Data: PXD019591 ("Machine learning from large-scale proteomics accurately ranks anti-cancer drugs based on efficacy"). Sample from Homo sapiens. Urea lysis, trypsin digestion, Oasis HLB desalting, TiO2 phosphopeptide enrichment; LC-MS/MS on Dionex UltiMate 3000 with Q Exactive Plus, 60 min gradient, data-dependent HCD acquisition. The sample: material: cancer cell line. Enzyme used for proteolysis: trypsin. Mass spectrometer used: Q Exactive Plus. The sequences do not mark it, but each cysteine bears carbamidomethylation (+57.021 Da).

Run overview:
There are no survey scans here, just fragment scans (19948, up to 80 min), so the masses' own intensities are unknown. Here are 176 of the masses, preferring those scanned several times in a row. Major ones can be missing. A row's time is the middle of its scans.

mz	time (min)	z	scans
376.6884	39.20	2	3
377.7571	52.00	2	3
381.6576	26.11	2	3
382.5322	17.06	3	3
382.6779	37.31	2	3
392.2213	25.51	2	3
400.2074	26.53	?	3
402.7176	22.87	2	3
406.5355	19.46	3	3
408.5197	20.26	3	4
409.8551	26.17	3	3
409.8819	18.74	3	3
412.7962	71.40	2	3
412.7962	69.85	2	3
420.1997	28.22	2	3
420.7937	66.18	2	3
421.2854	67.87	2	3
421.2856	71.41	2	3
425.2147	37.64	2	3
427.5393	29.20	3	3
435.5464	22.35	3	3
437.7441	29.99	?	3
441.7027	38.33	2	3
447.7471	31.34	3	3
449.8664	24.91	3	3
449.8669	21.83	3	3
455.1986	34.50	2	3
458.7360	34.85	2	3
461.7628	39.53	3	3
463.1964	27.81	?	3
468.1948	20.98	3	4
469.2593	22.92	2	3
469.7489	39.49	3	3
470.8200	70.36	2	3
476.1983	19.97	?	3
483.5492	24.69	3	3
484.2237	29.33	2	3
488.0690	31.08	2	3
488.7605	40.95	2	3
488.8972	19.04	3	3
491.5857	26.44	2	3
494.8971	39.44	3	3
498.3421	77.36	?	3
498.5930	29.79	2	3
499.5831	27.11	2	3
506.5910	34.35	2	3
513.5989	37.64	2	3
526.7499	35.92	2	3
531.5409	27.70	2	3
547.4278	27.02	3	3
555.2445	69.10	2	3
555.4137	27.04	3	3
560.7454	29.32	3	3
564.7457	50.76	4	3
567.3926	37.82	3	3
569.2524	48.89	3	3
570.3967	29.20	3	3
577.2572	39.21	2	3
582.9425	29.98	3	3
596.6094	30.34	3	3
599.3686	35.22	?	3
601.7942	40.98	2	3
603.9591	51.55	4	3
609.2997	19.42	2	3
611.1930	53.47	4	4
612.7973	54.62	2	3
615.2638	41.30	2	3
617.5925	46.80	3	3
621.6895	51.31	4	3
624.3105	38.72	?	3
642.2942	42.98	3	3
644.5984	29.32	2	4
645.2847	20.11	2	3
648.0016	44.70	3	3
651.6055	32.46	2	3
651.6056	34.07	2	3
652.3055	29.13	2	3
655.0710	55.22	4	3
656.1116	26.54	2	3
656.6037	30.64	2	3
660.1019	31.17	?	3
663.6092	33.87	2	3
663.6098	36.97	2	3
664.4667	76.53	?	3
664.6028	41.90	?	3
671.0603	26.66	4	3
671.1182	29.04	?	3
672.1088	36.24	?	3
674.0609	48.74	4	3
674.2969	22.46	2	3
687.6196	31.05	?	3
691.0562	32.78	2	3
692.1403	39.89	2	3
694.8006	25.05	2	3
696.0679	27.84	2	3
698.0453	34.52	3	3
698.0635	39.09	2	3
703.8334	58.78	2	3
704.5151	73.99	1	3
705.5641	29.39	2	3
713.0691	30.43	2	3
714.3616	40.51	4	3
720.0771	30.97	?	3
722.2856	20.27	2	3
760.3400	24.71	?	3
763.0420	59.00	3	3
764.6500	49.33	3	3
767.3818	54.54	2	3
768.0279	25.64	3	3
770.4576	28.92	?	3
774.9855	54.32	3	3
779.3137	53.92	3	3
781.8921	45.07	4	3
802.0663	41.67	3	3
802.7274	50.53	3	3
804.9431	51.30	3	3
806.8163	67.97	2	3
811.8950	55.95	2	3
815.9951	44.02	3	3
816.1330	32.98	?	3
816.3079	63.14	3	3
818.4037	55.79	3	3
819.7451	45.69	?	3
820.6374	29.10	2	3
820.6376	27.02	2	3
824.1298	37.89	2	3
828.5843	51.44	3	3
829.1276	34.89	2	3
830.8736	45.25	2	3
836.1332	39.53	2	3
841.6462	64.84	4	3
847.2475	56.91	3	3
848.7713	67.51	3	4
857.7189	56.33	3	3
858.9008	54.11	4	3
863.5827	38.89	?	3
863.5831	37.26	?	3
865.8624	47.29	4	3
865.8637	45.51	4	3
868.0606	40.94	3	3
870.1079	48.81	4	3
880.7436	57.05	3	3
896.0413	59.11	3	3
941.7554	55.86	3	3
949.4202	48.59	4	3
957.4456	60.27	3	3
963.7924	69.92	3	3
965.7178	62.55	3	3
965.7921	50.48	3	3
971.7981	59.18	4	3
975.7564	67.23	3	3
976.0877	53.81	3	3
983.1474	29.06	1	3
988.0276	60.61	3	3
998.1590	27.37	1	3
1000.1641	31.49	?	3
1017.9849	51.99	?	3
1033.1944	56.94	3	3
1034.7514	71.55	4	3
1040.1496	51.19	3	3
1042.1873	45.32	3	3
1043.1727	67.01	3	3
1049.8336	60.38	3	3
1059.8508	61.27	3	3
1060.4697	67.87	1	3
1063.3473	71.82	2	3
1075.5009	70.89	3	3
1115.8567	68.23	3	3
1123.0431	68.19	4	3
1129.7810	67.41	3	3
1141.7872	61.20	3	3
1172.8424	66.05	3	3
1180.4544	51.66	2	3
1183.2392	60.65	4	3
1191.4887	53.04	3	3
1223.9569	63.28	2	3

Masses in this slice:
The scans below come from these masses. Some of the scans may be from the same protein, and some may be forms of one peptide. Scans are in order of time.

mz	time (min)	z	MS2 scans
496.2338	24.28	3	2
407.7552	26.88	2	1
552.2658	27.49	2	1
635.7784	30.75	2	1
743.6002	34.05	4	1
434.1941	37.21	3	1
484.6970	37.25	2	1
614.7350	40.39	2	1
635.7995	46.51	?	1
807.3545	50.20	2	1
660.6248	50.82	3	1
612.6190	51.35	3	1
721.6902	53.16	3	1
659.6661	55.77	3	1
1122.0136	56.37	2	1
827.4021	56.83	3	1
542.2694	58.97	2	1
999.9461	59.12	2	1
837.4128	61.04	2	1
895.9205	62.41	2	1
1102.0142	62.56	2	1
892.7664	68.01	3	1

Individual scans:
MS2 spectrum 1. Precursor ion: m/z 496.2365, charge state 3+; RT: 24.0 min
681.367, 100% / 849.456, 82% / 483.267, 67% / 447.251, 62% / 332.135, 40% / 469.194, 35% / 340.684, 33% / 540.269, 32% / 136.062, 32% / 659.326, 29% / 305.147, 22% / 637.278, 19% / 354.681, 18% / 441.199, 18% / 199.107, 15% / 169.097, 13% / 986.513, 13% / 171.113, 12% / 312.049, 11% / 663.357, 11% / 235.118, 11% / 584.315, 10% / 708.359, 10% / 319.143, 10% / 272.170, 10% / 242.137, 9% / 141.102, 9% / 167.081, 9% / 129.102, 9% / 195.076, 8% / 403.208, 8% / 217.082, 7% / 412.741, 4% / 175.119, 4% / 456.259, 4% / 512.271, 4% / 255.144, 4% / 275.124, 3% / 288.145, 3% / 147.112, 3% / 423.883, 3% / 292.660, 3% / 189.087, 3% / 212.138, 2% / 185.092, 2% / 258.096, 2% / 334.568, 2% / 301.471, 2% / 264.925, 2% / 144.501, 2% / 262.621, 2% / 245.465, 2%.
Annotated peaks: 175.119 (y_1 +R); 272.170 (y_2 +P); 483.267 (y_4 +PN); 242.137 (y_4(2+)); 584.315 (y_5 +T); 292.660 (y_5(2+)); 681.367 (y_6 +P); 849.456 (y_8 +PA); 986.513 (y_9 +H); 255.144 (y_2-NH3); 663.357 (y_6-H2O); 169.097 (b_2-H3PO4); 403.208 (b_4-H3PO4); 540.269 (b_5-H3PO4); 708.359 (b_7-H3PO4); 354.681 (b_7-H3PO4(2+)); 171.113 (internal PT-CO); 199.107 (internal PT); 235.118 (internal PH); 275.124 (internal HH)
Proposed peptides:
1. VS[Phospho]PHHPAPTPNPR: firm
Protein: Runt-related transcription factor 1 (RUNX1, Q01196)

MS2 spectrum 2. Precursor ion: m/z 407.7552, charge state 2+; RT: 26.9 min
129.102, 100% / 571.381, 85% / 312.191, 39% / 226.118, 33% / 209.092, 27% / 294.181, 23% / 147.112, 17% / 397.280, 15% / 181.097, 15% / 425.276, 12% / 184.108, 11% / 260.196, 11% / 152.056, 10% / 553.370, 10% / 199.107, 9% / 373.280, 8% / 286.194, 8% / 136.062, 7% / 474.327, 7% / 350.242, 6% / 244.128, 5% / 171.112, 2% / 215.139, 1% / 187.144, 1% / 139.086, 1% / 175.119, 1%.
Annotated peaks: none
Proposed peptides: no confident match

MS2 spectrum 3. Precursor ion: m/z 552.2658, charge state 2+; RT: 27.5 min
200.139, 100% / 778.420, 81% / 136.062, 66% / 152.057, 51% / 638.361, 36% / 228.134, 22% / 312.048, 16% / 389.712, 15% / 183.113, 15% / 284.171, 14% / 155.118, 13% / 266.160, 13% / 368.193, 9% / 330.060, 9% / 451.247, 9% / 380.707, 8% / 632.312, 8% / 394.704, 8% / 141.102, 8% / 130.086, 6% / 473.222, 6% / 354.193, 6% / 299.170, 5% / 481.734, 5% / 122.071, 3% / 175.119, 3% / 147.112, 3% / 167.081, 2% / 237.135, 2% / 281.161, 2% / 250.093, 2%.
Annotated peaks: 147.112 (y_1 +K); 284.171 (y_2 +H); 638.361 (y_6); 228.134 (b_2 +NI); 299.170 (b_3 +A); 130.086 (y_1-NH3); 266.160 (y_2-H2O); 354.193 (y_7-H3PO4(2+)); 778.420 (y_8-H3PO4); 389.712 (y_8-H3PO4(2+)); 281.161 (b_3-H2O); 368.193 (b_4-H3PO4); 200.139 (a_2); 237.135 (internal VH)
Proposed peptides:
1. NIAS[Phospho]PGTVHK: firm
Protein: SNF-related serine/threonine-protein kinase (SNRK, Q9NRH2)

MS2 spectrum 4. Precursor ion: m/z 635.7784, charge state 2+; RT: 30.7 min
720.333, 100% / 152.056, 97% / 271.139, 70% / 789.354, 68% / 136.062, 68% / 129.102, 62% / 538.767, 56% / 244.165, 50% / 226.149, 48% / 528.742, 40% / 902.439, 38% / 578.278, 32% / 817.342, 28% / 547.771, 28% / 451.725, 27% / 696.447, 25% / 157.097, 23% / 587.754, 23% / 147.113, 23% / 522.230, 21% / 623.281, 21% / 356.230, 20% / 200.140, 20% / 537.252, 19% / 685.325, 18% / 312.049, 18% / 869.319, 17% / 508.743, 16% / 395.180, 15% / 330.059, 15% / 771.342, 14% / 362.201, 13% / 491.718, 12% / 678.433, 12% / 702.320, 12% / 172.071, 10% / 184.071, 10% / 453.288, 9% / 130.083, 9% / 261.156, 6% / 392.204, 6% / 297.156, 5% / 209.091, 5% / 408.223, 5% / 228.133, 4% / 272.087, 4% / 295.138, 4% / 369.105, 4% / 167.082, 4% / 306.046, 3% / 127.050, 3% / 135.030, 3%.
Annotated peaks: 147.113 (y_1 +K); 261.156 (y_2 +N); 362.201 (y_3 +T); 522.230 (y_4 +C); 623.281 (y_5 +T); 720.333 (y_6 +P); 157.097 (b_2 +VG); 271.139 (b_3 +N); 702.320 (y_6-H2O); 789.354 (y_7-H3PO4); 869.319 (y_7-H2O); 395.180 (y_7-H3PO4(2+)); 902.439 (y_8-H3PO4); 451.725 (y_8-H3PO4(2+)); 508.743 (y_9-H3PO4(2+)); 537.252 (y_10-H3PO4(2+)); 129.102 (a_2); 172.071 (internal GN); 200.140 (internal NI-CO); 228.133 (internal NI)
Proposed peptides:
1. VGNIS[Phospho]PTCTNK: firm
Protein: RNA-binding protein 4 (RBM4, Q9BWF3)

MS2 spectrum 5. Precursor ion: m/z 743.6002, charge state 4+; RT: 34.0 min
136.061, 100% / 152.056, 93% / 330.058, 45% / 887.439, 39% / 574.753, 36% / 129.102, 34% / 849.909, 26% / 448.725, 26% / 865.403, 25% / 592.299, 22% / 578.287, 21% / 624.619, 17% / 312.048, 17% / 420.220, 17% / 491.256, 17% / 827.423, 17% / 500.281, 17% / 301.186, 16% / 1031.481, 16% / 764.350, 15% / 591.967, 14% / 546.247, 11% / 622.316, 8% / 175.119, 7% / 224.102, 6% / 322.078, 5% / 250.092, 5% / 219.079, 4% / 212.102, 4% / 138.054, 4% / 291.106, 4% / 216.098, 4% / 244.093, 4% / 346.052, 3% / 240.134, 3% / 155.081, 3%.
Annotated peaks: 175.119 (y_1 +R); 420.220 (y_4 +GTS); 491.256 (y_5 +A); 578.287 (y_6 +S); 764.350 (y_8 +GE); 865.403 (y_9 +T); 546.247 (y_11(2+) +PE); 849.909 (y_16(2+)); 301.186 (a_3); 216.098 (internal SAG)
Proposed peptides:
1. AEKPPLSASS[Phospho]PQQRPPEPETGESAGTSR: tentative
2. AEKPPLS[Phospho]ASSPQQRPPEPETGESAGTSR: speculative
3. AEKPPLSAS[Phospho]SPQQRPPEPETGESAGTSR: speculative
Protein: TSC22 domain family protein 4 (TSC22D4, Q9Y3Q8)

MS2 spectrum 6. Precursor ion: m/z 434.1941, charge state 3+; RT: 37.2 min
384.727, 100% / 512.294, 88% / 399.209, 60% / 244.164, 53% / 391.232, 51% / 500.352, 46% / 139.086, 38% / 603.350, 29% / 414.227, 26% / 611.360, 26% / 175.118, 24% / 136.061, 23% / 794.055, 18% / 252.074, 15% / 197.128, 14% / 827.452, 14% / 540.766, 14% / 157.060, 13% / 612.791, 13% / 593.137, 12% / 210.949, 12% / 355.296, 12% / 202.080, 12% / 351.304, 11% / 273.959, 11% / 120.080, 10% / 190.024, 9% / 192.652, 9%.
Annotated peaks: 175.118 (y_1 +R); 399.209 (y_3 +SH); 512.294 (y_4 +L); 611.360 (y_5 +V); 202.080 (b_2 +SN); 827.452 (y_7-H3PO4); 414.227 (y_7-H3PO4(2+)); 120.080 (imm F)
Proposed peptides:
1. SNSSS[Phospho]FVLSHR: good
Protein: Oxytocin receptor (OXTR, P30559)

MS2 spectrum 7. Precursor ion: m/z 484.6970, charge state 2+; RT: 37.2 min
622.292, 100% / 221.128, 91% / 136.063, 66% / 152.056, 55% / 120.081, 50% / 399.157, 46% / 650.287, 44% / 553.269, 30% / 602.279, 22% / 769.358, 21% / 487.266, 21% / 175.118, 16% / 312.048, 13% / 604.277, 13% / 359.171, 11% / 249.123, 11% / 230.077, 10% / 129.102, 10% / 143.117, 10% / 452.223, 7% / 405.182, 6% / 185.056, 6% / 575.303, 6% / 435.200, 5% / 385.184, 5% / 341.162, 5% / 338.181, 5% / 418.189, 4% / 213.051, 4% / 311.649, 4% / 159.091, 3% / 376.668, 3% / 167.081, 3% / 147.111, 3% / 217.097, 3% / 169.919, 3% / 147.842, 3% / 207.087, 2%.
Annotated peaks: 175.118 (y_1 +R); 338.181 (y_2 +Y); 452.223 (y_3 +N); 553.269 (y_4 +T); 249.123 (b_2 +TF); 435.200 (y_3-NH3); 622.292 (y_5-H3PO4); 311.649 (y_5-H3PO4(2+)); 769.358 (y_6-H3PO4); 385.184 (y_6-H3PO4(2+)); 221.128 (a_2); 120.081 (imm F)
Proposed peptides:
1. TFS[Phospho]TNYR: firm
Protein: Keratin, type I cytoskeletal 18 (KRT18, P05783) (or a close relative)

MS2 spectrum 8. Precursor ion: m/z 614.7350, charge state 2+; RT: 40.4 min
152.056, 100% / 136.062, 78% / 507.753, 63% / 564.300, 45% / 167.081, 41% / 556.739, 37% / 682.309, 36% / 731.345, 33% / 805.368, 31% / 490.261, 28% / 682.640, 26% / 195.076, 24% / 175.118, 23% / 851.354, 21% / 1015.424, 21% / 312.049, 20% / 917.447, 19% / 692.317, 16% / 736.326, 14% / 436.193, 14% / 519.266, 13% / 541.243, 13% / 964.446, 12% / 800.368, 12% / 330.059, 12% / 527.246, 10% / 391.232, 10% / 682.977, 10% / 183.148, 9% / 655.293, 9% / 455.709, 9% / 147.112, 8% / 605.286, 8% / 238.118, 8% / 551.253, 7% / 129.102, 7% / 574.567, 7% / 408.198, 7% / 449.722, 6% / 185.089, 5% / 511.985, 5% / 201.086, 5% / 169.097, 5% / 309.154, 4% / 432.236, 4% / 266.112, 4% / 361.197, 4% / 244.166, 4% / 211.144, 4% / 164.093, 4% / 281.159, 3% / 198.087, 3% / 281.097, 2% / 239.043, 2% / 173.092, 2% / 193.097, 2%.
Annotated peaks: 175.118 (y_1 +R); 361.197 (y_2 +W); 432.236 (y_3 +A); 519.266 (y_4 +S); 731.345 (y_6 +PD); 800.368 (y_7-H3PO4)
Proposed peptides:
1. DSQS[Phospho]PDSAWR: fair
2. DS[Phospho]QSPDSAWR: speculative
Protein: Isoform 9 of Sorbin and SH3 domain-containing protein 2 (SORBS2, O94875-9) (or a close relative), if the peptide is right

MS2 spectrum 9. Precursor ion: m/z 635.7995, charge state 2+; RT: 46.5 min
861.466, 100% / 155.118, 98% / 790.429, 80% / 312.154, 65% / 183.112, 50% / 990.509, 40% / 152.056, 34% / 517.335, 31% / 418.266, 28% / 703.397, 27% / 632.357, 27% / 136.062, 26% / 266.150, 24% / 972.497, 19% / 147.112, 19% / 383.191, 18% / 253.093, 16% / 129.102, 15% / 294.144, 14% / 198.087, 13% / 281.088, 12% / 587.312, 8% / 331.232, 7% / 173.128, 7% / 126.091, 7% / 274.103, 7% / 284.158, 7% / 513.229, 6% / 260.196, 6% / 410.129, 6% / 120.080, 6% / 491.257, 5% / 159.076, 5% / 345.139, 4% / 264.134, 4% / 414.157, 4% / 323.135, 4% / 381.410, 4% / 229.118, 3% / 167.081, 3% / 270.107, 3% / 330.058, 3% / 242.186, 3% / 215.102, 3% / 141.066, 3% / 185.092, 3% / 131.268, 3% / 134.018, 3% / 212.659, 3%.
Annotated peaks: 147.112 (y_1 +K); 260.196 (y_2 +L); 331.232 (y_3 +A); 418.266 (y_4 +S); 517.335 (y_5 +V); 632.357 (y_6 +D); 703.397 (y_7 +A); 790.429 (y_8 +S); 861.466 (y_9 +A); 990.509 (y_10 +E); 281.088 (b_2 +S[Phospho]I); 410.129 (b_3 +E); 129.102 (y_1-H2O); 242.186 (y_2-H2O); 972.497 (y_10-H2O); 183.112 (b_2-H3PO4); 312.154 (b_3-H3PO4); 383.191 (b_4-H3PO4); 253.093 (a_2); 141.066 (internal AS-H2O); 159.076 (internal AS); 215.102 (internal DV); 274.103 (internal SAD); 345.139 (internal ASAD)
Proposed peptides:
1. S[Phospho]IEASADVSALK: firm
Protein: Protein AHNAK2 (AHNAK2, Q8IVF2)

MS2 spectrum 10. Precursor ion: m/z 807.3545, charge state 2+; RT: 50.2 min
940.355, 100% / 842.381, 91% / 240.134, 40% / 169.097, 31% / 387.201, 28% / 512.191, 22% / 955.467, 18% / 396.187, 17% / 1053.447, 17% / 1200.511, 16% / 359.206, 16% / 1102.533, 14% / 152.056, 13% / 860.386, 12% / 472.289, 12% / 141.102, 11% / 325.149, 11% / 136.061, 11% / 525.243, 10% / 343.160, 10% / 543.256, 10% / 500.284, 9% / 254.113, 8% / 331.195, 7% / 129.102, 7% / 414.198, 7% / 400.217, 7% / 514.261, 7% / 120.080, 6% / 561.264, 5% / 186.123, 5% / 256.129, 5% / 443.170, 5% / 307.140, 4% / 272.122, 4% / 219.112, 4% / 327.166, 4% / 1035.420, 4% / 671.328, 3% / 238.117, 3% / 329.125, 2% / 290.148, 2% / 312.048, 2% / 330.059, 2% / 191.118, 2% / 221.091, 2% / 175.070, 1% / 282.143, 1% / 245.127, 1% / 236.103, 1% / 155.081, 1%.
Annotated peaks: 331.195 (y_3 +PSK); 940.355 (y_8); 1053.447 (y_9 +L); 1200.511 (y_10 +F); 175.070 (b_2 +SS); 272.122 (b_3 +P); 343.160 (b_4 +A); 414.198 (b_5 +A); 561.264 (b_6 +F); 129.102 (y_1-H2O); 400.217 (y_4-H3PO4); 514.261 (y_5-H3PO4); 842.381 (y_8-H3PO4); 955.467 (y_9-H3PO4); 1035.420 (y_9-H2O); 1102.533 (y_10-H3PO4); 671.328 (y_13-H3PO4(2+)); 254.113 (b_3-H2O); 325.149 (b_4-H2O); 396.187 (b_5-H2O); 543.256 (b_6-H2O); 141.102 (internal PA-CO); 169.097 (internal PA); 191.118 (internal AF-CO); 219.112 (internal AF); 238.117 (internal SPA-H2O); 240.134 (internal PAA); 256.129 (internal SPA); 290.148 (internal AAF); 327.166 (internal SPAA); 329.125 (internal PAC); 387.201 (internal PAAF); 443.170 (internal PACN); 500.284 (internal PAAFL); 120.080 (imm F)
Proposed peptides:
1. SSPAAFLPACNS[Phospho]PSK: firm
Protein: C2 domain-containing protein 5 (C2CD5, Q86YS7)

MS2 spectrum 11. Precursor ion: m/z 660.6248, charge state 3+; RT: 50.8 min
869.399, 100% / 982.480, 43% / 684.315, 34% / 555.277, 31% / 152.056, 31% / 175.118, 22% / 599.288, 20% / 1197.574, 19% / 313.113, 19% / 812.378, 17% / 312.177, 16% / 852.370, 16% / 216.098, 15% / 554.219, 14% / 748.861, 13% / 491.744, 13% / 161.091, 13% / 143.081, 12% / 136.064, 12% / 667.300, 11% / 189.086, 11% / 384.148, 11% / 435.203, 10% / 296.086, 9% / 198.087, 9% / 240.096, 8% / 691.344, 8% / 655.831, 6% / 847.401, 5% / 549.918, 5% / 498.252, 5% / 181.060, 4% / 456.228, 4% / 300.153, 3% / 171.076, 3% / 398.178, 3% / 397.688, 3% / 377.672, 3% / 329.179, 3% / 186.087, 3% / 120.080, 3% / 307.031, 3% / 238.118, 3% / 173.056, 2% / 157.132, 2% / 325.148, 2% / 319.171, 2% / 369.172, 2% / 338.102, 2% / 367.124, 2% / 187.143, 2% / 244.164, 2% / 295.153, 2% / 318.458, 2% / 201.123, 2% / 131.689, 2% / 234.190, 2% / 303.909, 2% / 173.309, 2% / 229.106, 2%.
Annotated peaks: 175.118 (y_1 +R); 312.177 (y_2 +H); 498.252 (y_3 +W); 555.277 (y_4 +G); 684.315 (y_5 +E); 812.378 (y_6 +Q); 869.399 (y_7 +G); 435.203 (y_7(2+)); 982.480 (y_8 +L); 491.744 (y_8(2+)); 1197.574 (y_10 +SQ); 599.288 (y_10(2+)); 655.831 (y_11(2+) +L); 691.344 (y_12(2+) +A); 748.861 (y_13(2+) +D); 189.086 (b_2 +ST); 295.153 (y_2-NH3); 667.300 (y_5-NH3); 397.688 (y_6-H2O(2+)); 398.178 (y_6-NH3(2+)); 852.370 (y_7-NH3); 847.401 (y_15-H3PO4(2+)); 171.076 (b_2-H2O); 161.091 (a_2); 186.087 (internal GQ); 198.087 (internal SQ-H2O); 201.123 (internal LS); 216.098 (internal SQ); 300.153 (internal DAL); 329.179 (internal LSQ)
Proposed peptides:
1. STS[Phospho]QDALSQLGQEGWHR: firm
Protein: Rho GTPase-activating protein 23 (ARHGAP23, Q9P227)

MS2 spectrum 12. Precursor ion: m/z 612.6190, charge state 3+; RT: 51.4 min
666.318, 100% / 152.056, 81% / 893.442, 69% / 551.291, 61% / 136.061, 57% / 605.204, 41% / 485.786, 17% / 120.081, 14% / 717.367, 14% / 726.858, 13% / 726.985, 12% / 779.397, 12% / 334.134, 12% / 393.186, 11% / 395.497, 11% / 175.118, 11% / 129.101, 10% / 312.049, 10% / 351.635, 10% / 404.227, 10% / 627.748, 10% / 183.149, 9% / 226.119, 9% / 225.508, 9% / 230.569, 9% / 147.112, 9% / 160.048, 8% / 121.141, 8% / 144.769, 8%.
Annotated peaks: 175.118 (y_1 +R); 404.227 (y_3 +TQ); 551.291 (y_4 +F); 666.318 (y_5 +D); 779.397 (y_6 +I); 893.442 (y_7 +N); 605.204 (b_6); 351.635 (b_7(2+) +P); 393.186 (b_4-H3PO4); 717.367 (b_8-H3PO4); 120.081 (imm F)
Proposed peptides:
1. S[Phospho]HSVGGPLQNIDFTQR: fair
2. SHS[Phospho]VGGPLQNIDFTQR: speculative
Protein: DENN domain-containing protein 4C (DENND4C, Q5VZ89)

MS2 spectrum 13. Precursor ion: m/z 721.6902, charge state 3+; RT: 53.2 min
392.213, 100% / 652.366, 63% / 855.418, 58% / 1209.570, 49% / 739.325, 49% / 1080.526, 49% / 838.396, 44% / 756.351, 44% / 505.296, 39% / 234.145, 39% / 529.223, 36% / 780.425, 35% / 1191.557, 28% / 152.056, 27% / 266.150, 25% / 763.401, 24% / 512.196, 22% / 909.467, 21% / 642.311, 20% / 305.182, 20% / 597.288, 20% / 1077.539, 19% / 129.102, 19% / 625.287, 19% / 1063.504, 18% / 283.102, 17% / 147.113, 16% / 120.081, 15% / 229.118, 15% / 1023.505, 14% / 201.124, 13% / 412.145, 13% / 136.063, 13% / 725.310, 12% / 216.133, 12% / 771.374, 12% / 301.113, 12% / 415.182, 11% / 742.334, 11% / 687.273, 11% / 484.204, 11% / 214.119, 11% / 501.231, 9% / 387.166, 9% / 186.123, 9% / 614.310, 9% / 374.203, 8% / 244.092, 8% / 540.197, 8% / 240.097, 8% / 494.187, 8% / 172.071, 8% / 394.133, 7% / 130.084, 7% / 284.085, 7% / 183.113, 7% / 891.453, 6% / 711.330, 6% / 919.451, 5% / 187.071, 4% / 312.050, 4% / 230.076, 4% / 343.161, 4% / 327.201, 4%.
Annotated peaks: 147.113 (y_1 +K); 234.145 (y_2 +S); 305.182 (y_3 +A); 392.213 (y_4 +S); 505.296 (y_5 +I); 652.366 (y_6 +F); 780.425 (y_7 +Q); 909.467 (y_8 +E); 1023.505 (y_9 +N); 1080.526 (y_10 +G); 1209.570 (y_11 +E); 415.182 (b_4); 529.223 (b_5 +N); 642.311 (b_6 +I); 756.351 (b_7 +N); 855.418 (b_8 +V); 129.102 (y_1-H2O); 130.084 (y_1-NH3); 216.133 (y_2-H2O); 374.203 (y_4-H2O); 763.401 (y_7-NH3); 891.453 (y_8-H2O); 1063.504 (y_10-NH3); 1191.557 (y_11-H2O); 512.196 (b_5-NH3); 625.287 (b_6-NH3); 739.325 (b_7-NH3); 838.396 (b_8-NH3); 501.231 (a_5); 614.310 (a_6); 172.071 (internal GN); 183.113 (internal IS-H2O); 186.123 (internal NV-CO); 187.071 (internal GE); 201.124 (internal IS); 214.119 (internal NV); 229.118 (internal VE); 230.076 (internal DN); 244.092 (internal NE); 283.102 (internal EGN-H2O); 301.113 (internal EGN); 327.201 (internal INV); 343.161 (internal DNI); 120.081 (imm F)
Proposed peptides:
1. LGEDNINVVEGNEQFISASK: firm
Protein: Serine protease 1 (PRSS1, P00760, Bos taurus), a common contaminant

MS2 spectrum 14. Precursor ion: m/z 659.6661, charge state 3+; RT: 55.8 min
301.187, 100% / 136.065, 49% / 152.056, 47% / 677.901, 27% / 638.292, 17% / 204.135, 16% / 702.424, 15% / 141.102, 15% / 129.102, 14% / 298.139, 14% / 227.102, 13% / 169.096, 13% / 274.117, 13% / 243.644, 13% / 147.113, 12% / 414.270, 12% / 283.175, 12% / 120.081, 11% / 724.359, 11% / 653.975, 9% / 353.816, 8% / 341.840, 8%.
Annotated peaks: 147.113 (y_1 +K); 204.135 (y_2 +G); 301.187 (y_3 +P); 414.270 (y_4 +L); 677.901 (y_13(2+)); 169.096 (b_2 +AP); 298.139 (b_3 +E); 129.102 (y_1-H2O); 283.175 (y_3-H2O); 141.102 (a_2); 227.102 (internal PE)
Proposed peptides:
1. APEASS[Phospho]PPASPLQHLLPGK: fair
2. APEASSPPAS[Phospho]PLQHLLPGK: speculative
3. APEAS[Phospho]SPPASPLQHLLPGK: speculative
Protein: Protein Niban 2 (NIBAN2, Q96TA1)

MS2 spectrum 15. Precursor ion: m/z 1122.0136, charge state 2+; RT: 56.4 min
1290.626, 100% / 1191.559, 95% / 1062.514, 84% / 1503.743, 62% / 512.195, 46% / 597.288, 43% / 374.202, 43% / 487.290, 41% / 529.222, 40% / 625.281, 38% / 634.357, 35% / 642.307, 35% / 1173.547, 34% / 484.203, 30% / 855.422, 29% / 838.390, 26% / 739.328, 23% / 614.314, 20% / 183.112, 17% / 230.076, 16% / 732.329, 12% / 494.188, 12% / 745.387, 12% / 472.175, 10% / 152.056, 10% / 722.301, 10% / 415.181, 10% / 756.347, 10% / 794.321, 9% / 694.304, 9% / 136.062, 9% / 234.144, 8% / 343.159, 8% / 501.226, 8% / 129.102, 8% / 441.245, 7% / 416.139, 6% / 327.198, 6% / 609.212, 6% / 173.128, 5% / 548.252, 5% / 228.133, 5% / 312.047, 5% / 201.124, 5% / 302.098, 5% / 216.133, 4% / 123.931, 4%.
Compared with scan 13, the neutral mass is about 79.96 Da heavier. Recurring here: that scan's b_4, b_5, b_6, b_7, b_8 and y_2. Shifted by that mass: scan 13's y_4 to 472.175, y_6 to 732.329.
Annotated peaks: 234.144 (y_2 +SK); 472.175 (y_4 +S[Phospho]A); 732.329 (y_6 +FI); 415.181 (b_4); 529.222 (b_5 +N); 642.307 (b_6 +I); 756.347 (b_7 +N); 855.422 (b_8 +V); 129.102 (y_1-H2O); 216.133 (y_2-H2O); 374.202 (y_4-H3PO4); 487.290 (y_5-H3PO4); 634.357 (y_6-H3PO4); 1062.514 (y_10-H3PO4); 1191.559 (y_11-H3PO4); 1290.626 (y_12-H3PO4); 1503.743 (y_14-H3PO4); 512.195 (b_5-NH3); 625.281 (b_6-NH3); 739.328 (b_7-NH3); 838.390 (b_8-NH3); 501.226 (a_5); 614.314 (a_6); 228.133 (internal NI); 230.076 (internal DN); 302.098 (internal GED); 327.198 (internal INV); 343.159 (internal DNI); 416.139 (internal GEDN); 441.245 (internal NINV)
Proposed peptides:
1. LGEDNINVVEGNEQFIS[Phospho]ASK: fair
2. LGEDNINVVEGNEQFISAS[Phospho]K: speculative
Protein: Serine protease 1 (PRSS1, P00760, Bos taurus), a common contaminant

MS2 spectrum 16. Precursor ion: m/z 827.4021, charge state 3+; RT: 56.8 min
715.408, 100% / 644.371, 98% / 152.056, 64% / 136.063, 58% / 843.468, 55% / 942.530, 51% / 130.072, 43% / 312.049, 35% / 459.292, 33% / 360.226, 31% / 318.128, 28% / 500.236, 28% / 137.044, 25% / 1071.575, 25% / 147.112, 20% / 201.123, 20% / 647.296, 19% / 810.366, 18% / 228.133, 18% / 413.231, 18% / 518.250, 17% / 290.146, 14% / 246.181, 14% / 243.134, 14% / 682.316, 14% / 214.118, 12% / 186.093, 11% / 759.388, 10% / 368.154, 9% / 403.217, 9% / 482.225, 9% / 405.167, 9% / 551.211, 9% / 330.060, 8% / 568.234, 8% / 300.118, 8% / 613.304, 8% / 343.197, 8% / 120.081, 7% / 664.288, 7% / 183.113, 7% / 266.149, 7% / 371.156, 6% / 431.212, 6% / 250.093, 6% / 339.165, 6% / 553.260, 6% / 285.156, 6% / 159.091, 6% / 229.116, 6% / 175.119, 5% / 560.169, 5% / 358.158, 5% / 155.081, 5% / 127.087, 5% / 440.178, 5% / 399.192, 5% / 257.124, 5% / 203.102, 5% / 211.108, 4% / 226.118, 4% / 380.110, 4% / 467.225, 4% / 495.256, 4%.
Annotated peaks: 147.112 (y_1 +K); 246.181 (y_2 +V); 360.226 (y_3 +N); 459.292 (y_4 +V); 644.371 (y_6 +GQ); 715.408 (y_7 +A); 843.468 (y_8 +Q); 942.530 (y_9 +V); 1071.575 (y_10 +E); 203.102 (b_2 +TT); 318.128 (b_3 +D); 431.212 (b_4 +L); 518.250 (b_5 +S); 759.388 (b_7 +IQ); 343.197 (y_3-NH3); 300.118 (b_3-H2O); 500.236 (b_5-H2O); 403.217 (a_4); 183.113 (internal LS-H2O); 201.123 (internal LS); 214.118 (internal VN); 228.133 (internal VQ); 229.116 (internal DL); 243.134 (internal LE); 257.124 (internal QAG); 285.156 (internal GQV); 358.158 (internal DLE); 371.156 (internal PSAD)
Proposed peptides:
1. TTDLSIQS[Phospho]PSADLEVQAGQVNVK: fair
2. TTDLSIQSPS[Phospho]ADLEVQAGQVNVK: speculative
Protein: Protein AHNAK2 (AHNAK2, Q8IVF2)

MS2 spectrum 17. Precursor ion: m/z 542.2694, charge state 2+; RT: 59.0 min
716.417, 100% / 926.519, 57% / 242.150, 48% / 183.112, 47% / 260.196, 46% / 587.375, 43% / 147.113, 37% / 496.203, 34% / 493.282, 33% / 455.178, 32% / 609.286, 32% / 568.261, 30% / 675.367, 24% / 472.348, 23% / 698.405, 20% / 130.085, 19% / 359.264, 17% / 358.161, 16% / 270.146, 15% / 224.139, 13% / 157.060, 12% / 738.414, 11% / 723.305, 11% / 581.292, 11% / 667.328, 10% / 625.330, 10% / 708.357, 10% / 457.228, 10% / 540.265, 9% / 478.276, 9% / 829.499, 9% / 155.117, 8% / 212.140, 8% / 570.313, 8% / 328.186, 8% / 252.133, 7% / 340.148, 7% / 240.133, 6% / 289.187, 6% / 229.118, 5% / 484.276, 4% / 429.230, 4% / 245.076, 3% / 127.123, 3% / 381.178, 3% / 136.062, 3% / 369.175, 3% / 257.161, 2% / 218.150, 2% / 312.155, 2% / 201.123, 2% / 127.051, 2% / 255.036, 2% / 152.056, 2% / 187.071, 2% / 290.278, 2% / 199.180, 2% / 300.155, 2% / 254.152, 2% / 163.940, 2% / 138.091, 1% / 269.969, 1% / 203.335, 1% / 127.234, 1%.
Annotated peaks: 147.113 (y_1 +K); 260.196 (y_2 +L); 359.264 (y_3 +V); 472.348 (y_4 +L); 587.375 (y_5 +D); 716.417 (y_6 +E); 829.499 (y_7 +L); 255.036 (b_2 +SS[Phospho]); 130.085 (y_1-NH3); 698.405 (y_6-H2O); 157.060 (b_2-H3PO4); 270.146 (b_3-H3PO4); 493.282 (p-H3PO4(2+)); 201.123 (internal DL-CO); 229.118 (internal DL); 245.076 (internal ED); 328.186 (internal DLV); 340.148 (internal LED-H2O); 358.161 (internal LED); 457.228 (internal EDLV)
Proposed peptides:
1. SS[Phospho]LEDLVLK: tentative
2. S[Phospho]SLEDLVLK: speculative
Protein: Superkiller complex protein 2 (SKIC2, Q15477)

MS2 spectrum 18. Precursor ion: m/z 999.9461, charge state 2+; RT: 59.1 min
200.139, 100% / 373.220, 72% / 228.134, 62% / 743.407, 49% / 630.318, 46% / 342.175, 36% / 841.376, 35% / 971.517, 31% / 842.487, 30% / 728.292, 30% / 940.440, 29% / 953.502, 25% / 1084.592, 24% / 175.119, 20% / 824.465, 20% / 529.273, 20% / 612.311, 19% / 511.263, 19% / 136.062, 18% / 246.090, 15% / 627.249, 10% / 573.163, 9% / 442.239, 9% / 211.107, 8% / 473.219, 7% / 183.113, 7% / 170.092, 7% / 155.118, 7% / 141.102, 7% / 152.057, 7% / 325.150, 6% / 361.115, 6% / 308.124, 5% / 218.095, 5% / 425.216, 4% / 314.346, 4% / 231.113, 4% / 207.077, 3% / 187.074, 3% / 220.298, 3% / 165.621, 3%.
Annotated peaks: 175.119 (y_1 +R); 373.220 (y_3 +PT); 627.249 (y_5 +SS[Phospho]); 728.292 (y_6 +T); 841.376 (y_7 +L); 940.440 (y_8 +V); 228.134 (b_2 +NI); 342.175 (b_3 +N); 473.219 (b_4 +M); 442.239 (y_4-H3PO4); 529.273 (y_5-H3PO4); 630.318 (y_6-H3PO4); 743.407 (y_7-H3PO4); 842.487 (y_8-H3PO4); 971.517 (y_9-H3PO4); 1084.592 (y_10-H3PO4); 211.107 (b_2-NH3); 325.150 (b_3-NH3); 200.139 (a_2); 218.095 (internal NM-CO); 246.090 (internal NM); 361.115 (internal NMD)
Proposed peptides:
1. NINMDNDLEVLTSS[Phospho]PTR: firm
Protein: Ubiquitin carboxyl-terminal hydrolase 16 (USP16, Q9Y5T5)

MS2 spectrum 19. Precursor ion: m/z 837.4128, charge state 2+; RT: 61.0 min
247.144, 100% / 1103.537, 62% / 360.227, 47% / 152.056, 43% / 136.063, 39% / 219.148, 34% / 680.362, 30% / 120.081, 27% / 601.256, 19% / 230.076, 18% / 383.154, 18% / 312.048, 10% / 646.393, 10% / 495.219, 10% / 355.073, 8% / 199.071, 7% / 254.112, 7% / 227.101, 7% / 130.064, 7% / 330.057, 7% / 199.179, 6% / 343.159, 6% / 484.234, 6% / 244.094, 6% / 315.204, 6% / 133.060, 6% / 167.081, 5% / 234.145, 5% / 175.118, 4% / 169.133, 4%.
Annotated peaks: 234.145 (y_2 +SK); 484.234 (y_4 +SY); 680.362 (y_6 +PV); 601.256 (y_10(2+)); 247.144 (b_2 +FV); 360.227 (b_3 +L); 1103.537 (y_10-H3PO4); 219.148 (a_2); 227.101 (internal PE); 120.081 (imm F)
Proposed peptides:
1. FVLLPEQS[Phospho]PVSYSK: good
Protein: Ubiquitin carboxyl-terminal hydrolase 47 (USP47, Q96K76)

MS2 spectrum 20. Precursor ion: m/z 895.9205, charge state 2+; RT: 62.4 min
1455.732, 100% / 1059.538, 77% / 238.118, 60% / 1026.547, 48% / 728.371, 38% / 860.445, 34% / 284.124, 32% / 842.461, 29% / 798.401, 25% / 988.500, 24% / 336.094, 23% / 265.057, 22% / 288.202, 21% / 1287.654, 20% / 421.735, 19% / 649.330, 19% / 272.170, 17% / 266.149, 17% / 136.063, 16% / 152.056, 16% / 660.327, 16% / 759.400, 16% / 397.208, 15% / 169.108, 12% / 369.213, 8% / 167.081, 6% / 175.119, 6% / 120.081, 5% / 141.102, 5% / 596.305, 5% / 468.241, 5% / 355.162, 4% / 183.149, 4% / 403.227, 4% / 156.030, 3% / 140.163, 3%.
Annotated peaks: 175.119 (y_1 +R); 288.202 (y_2 +L); 403.227 (y_3 +D); 660.327 (y_5 +QE); 759.400 (y_6 +V); 860.445 (y_7 +T); 988.500 (y_8 +Q); 1059.538 (y_9 +A); 1287.654 (y_11 +DI); 1455.732 (y_13 +PA); 728.371 (y_13(2+)); 265.057 (b_2 +S[Phospho]P); 336.094 (b_3 +A); 167.081 (b_2-H3PO4); 238.118 (b_3-H3PO4); 266.149 (internal PAP); 284.124 (internal PAD); 355.162 (internal APAD); 397.208 (internal PADI); 468.241 (internal PADIA); 596.305 (internal PADIAQ)
Proposed peptides:
1. S[Phospho]PAPADIAQTVQEDLR: firm
Protein: Ras GTPase-activating protein-binding protein 1 (G3BP1, Q13283)

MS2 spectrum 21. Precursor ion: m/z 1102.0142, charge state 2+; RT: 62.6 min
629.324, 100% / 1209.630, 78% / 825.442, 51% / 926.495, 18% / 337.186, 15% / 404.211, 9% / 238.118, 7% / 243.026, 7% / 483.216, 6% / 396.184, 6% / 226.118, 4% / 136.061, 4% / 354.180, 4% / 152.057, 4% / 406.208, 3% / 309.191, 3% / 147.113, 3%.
Annotated peaks: 147.113 (y_1 +K); 404.211 (y_4 +AGE); 629.324 (y_6 +PQ); 825.442 (y_8 +PV); 926.495 (y_9 +T); 1209.630 (y_11 +PW); 238.118 (b_3-H3PO4); 337.186 (b_4-H3PO4); 226.118 (internal QP); 483.216 (internal PQAGE)
Proposed peptides:
1. APS[Phospho]VASSWQPWTPVPQAGEK: tentative
2. APSVASS[Phospho]WQPWTPVPQAGEK: speculative
3. APSVAS[Phospho]SWQPWTPVPQAGEK: speculative
Protein: Pleckstrin homology domain-containing family A member 2 (PLEKHA2, Q9HB19)

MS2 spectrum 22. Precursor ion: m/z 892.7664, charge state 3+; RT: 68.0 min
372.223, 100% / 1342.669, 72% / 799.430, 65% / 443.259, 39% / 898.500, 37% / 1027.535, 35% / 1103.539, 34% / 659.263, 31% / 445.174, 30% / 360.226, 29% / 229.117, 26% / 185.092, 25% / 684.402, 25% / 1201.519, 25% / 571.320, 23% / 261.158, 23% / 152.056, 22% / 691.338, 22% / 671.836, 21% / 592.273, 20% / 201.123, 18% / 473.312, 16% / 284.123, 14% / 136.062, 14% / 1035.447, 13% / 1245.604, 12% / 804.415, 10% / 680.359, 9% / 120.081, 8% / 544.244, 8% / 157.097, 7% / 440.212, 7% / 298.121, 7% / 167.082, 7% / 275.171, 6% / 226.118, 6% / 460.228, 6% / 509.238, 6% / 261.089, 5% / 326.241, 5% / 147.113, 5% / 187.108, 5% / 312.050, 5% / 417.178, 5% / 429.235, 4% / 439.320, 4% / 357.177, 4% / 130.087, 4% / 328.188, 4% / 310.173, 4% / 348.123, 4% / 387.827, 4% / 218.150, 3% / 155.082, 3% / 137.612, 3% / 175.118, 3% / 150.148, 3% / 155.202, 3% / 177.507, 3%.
Annotated peaks: 147.113 (y_1 +K); 218.150 (y_2 +A); 275.171 (y_3 +G); 372.223 (y_4 +P); 443.259 (y_5 +A); 571.320 (y_6 +Q); 684.402 (y_7 +I); 799.430 (y_8 +D); 898.500 (y_9 +V); 1027.535 (y_10 +E); 1245.604 (y_12 +SM); 1342.669 (y_13 +P); 671.836 (y_13(2+)); 229.117 (b_2 +VE); 328.188 (b_3 +V); 429.235 (b_4 +T); 1035.447 (b_9); 130.087 (y_1-NH3); 310.173 (b_3-H2O); 201.123 (a_2); 155.082 (internal PG); 157.097 (internal PS-CO); 167.082 (internal PS-H2O); 185.092 (internal PS); 187.108 (internal VS); 226.118 (internal APG); 261.089 (internal ME); 348.123 (internal SME); 357.177 (internal DIQ); 440.212 (internal PNLD); 445.174 (internal PSME); 544.244 (internal PSMEV)
Proposed peptides:
1. VEVTS[Phospho]PNLDVSLPSMEVDIQAPGAK: good
Protein: Protein AHNAK2 (AHNAK2, Q8IVF2)

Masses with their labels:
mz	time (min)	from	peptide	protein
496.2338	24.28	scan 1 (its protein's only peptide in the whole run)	VS[Phospho]PHHPAPTPNPR	RUNX1 (rests on one peptide)
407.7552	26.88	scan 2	not assigned	-
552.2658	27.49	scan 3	NIAS[Phospho]PGTVHK	SNRK
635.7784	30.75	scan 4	VGNIS[Phospho]PTCTNK	RBM4
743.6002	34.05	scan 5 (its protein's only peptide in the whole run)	AEKPPLSASS[Phospho]PQQRPPEPETGESAGTSR (site uncertain)	TSC22D4 (rests on one peptide)
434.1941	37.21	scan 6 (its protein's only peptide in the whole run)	SNSSS[Phospho]FVLSHR	OXTR (rests on one peptide)
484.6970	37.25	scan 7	TFS[Phospho]TNYR	KRT18 (or a close relative)
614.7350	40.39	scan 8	DSQS[Phospho]PDSAWR (uncertain)	SORBS2 (or a close relative), if the peptide is right
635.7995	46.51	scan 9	S[Phospho]IEASADVSALK	AHNAK2
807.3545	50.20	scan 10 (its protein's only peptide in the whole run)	SSPAAFLPACNS[Phospho]PSK	C2CD5 (rests on one peptide)
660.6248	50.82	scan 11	STS[Phospho]QDALSQLGQEGWHR	ARHGAP23
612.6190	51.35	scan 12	S[Phospho]HSVGGPLQNIDFTQR (site uncertain)	DENND4C
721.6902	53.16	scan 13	LGEDNINVVEGNEQFISASK	PRSS1 of Bos taurus, a contaminant
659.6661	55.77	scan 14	APEASS[Phospho]PPASPLQHLLPGK (site uncertain)	NIBAN2
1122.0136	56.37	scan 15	LGEDNINVVEGNEQFIS[Phospho]ASK (site uncertain)	PRSS1 of Bos taurus, a contaminant
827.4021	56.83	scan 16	TTDLSIQS[Phospho]PSADLEVQAGQVNVK (site uncertain)	AHNAK2
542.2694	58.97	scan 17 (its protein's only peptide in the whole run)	SS[Phospho]LEDLVLK (site uncertain)	SKIC2 (rests on one peptide)
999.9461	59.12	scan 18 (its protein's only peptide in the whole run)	NINMDNDLEVLTSS[Phospho]PTR	USP16 (rests on one peptide)
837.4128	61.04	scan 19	FVLLPEQS[Phospho]PVSYSK	USP47
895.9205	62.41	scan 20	S[Phospho]PAPADIAQTVQEDLR	G3BP1
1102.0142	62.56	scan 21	APS[Phospho]VASSWQPWTPVPQAGEK (site uncertain)	PLEKHA2
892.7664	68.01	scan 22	VEVTS[Phospho]PNLDVSLPSMEVDIQAPGAK	AHNAK2

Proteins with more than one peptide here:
- Scans 9, 16 and 22: 3 peptides of Protein AHNAK2 (AHNAK2, Q8IVF2). These scans cover residues 1703-1725, 2336-2347 and 4415-4439 of its 5795 residues.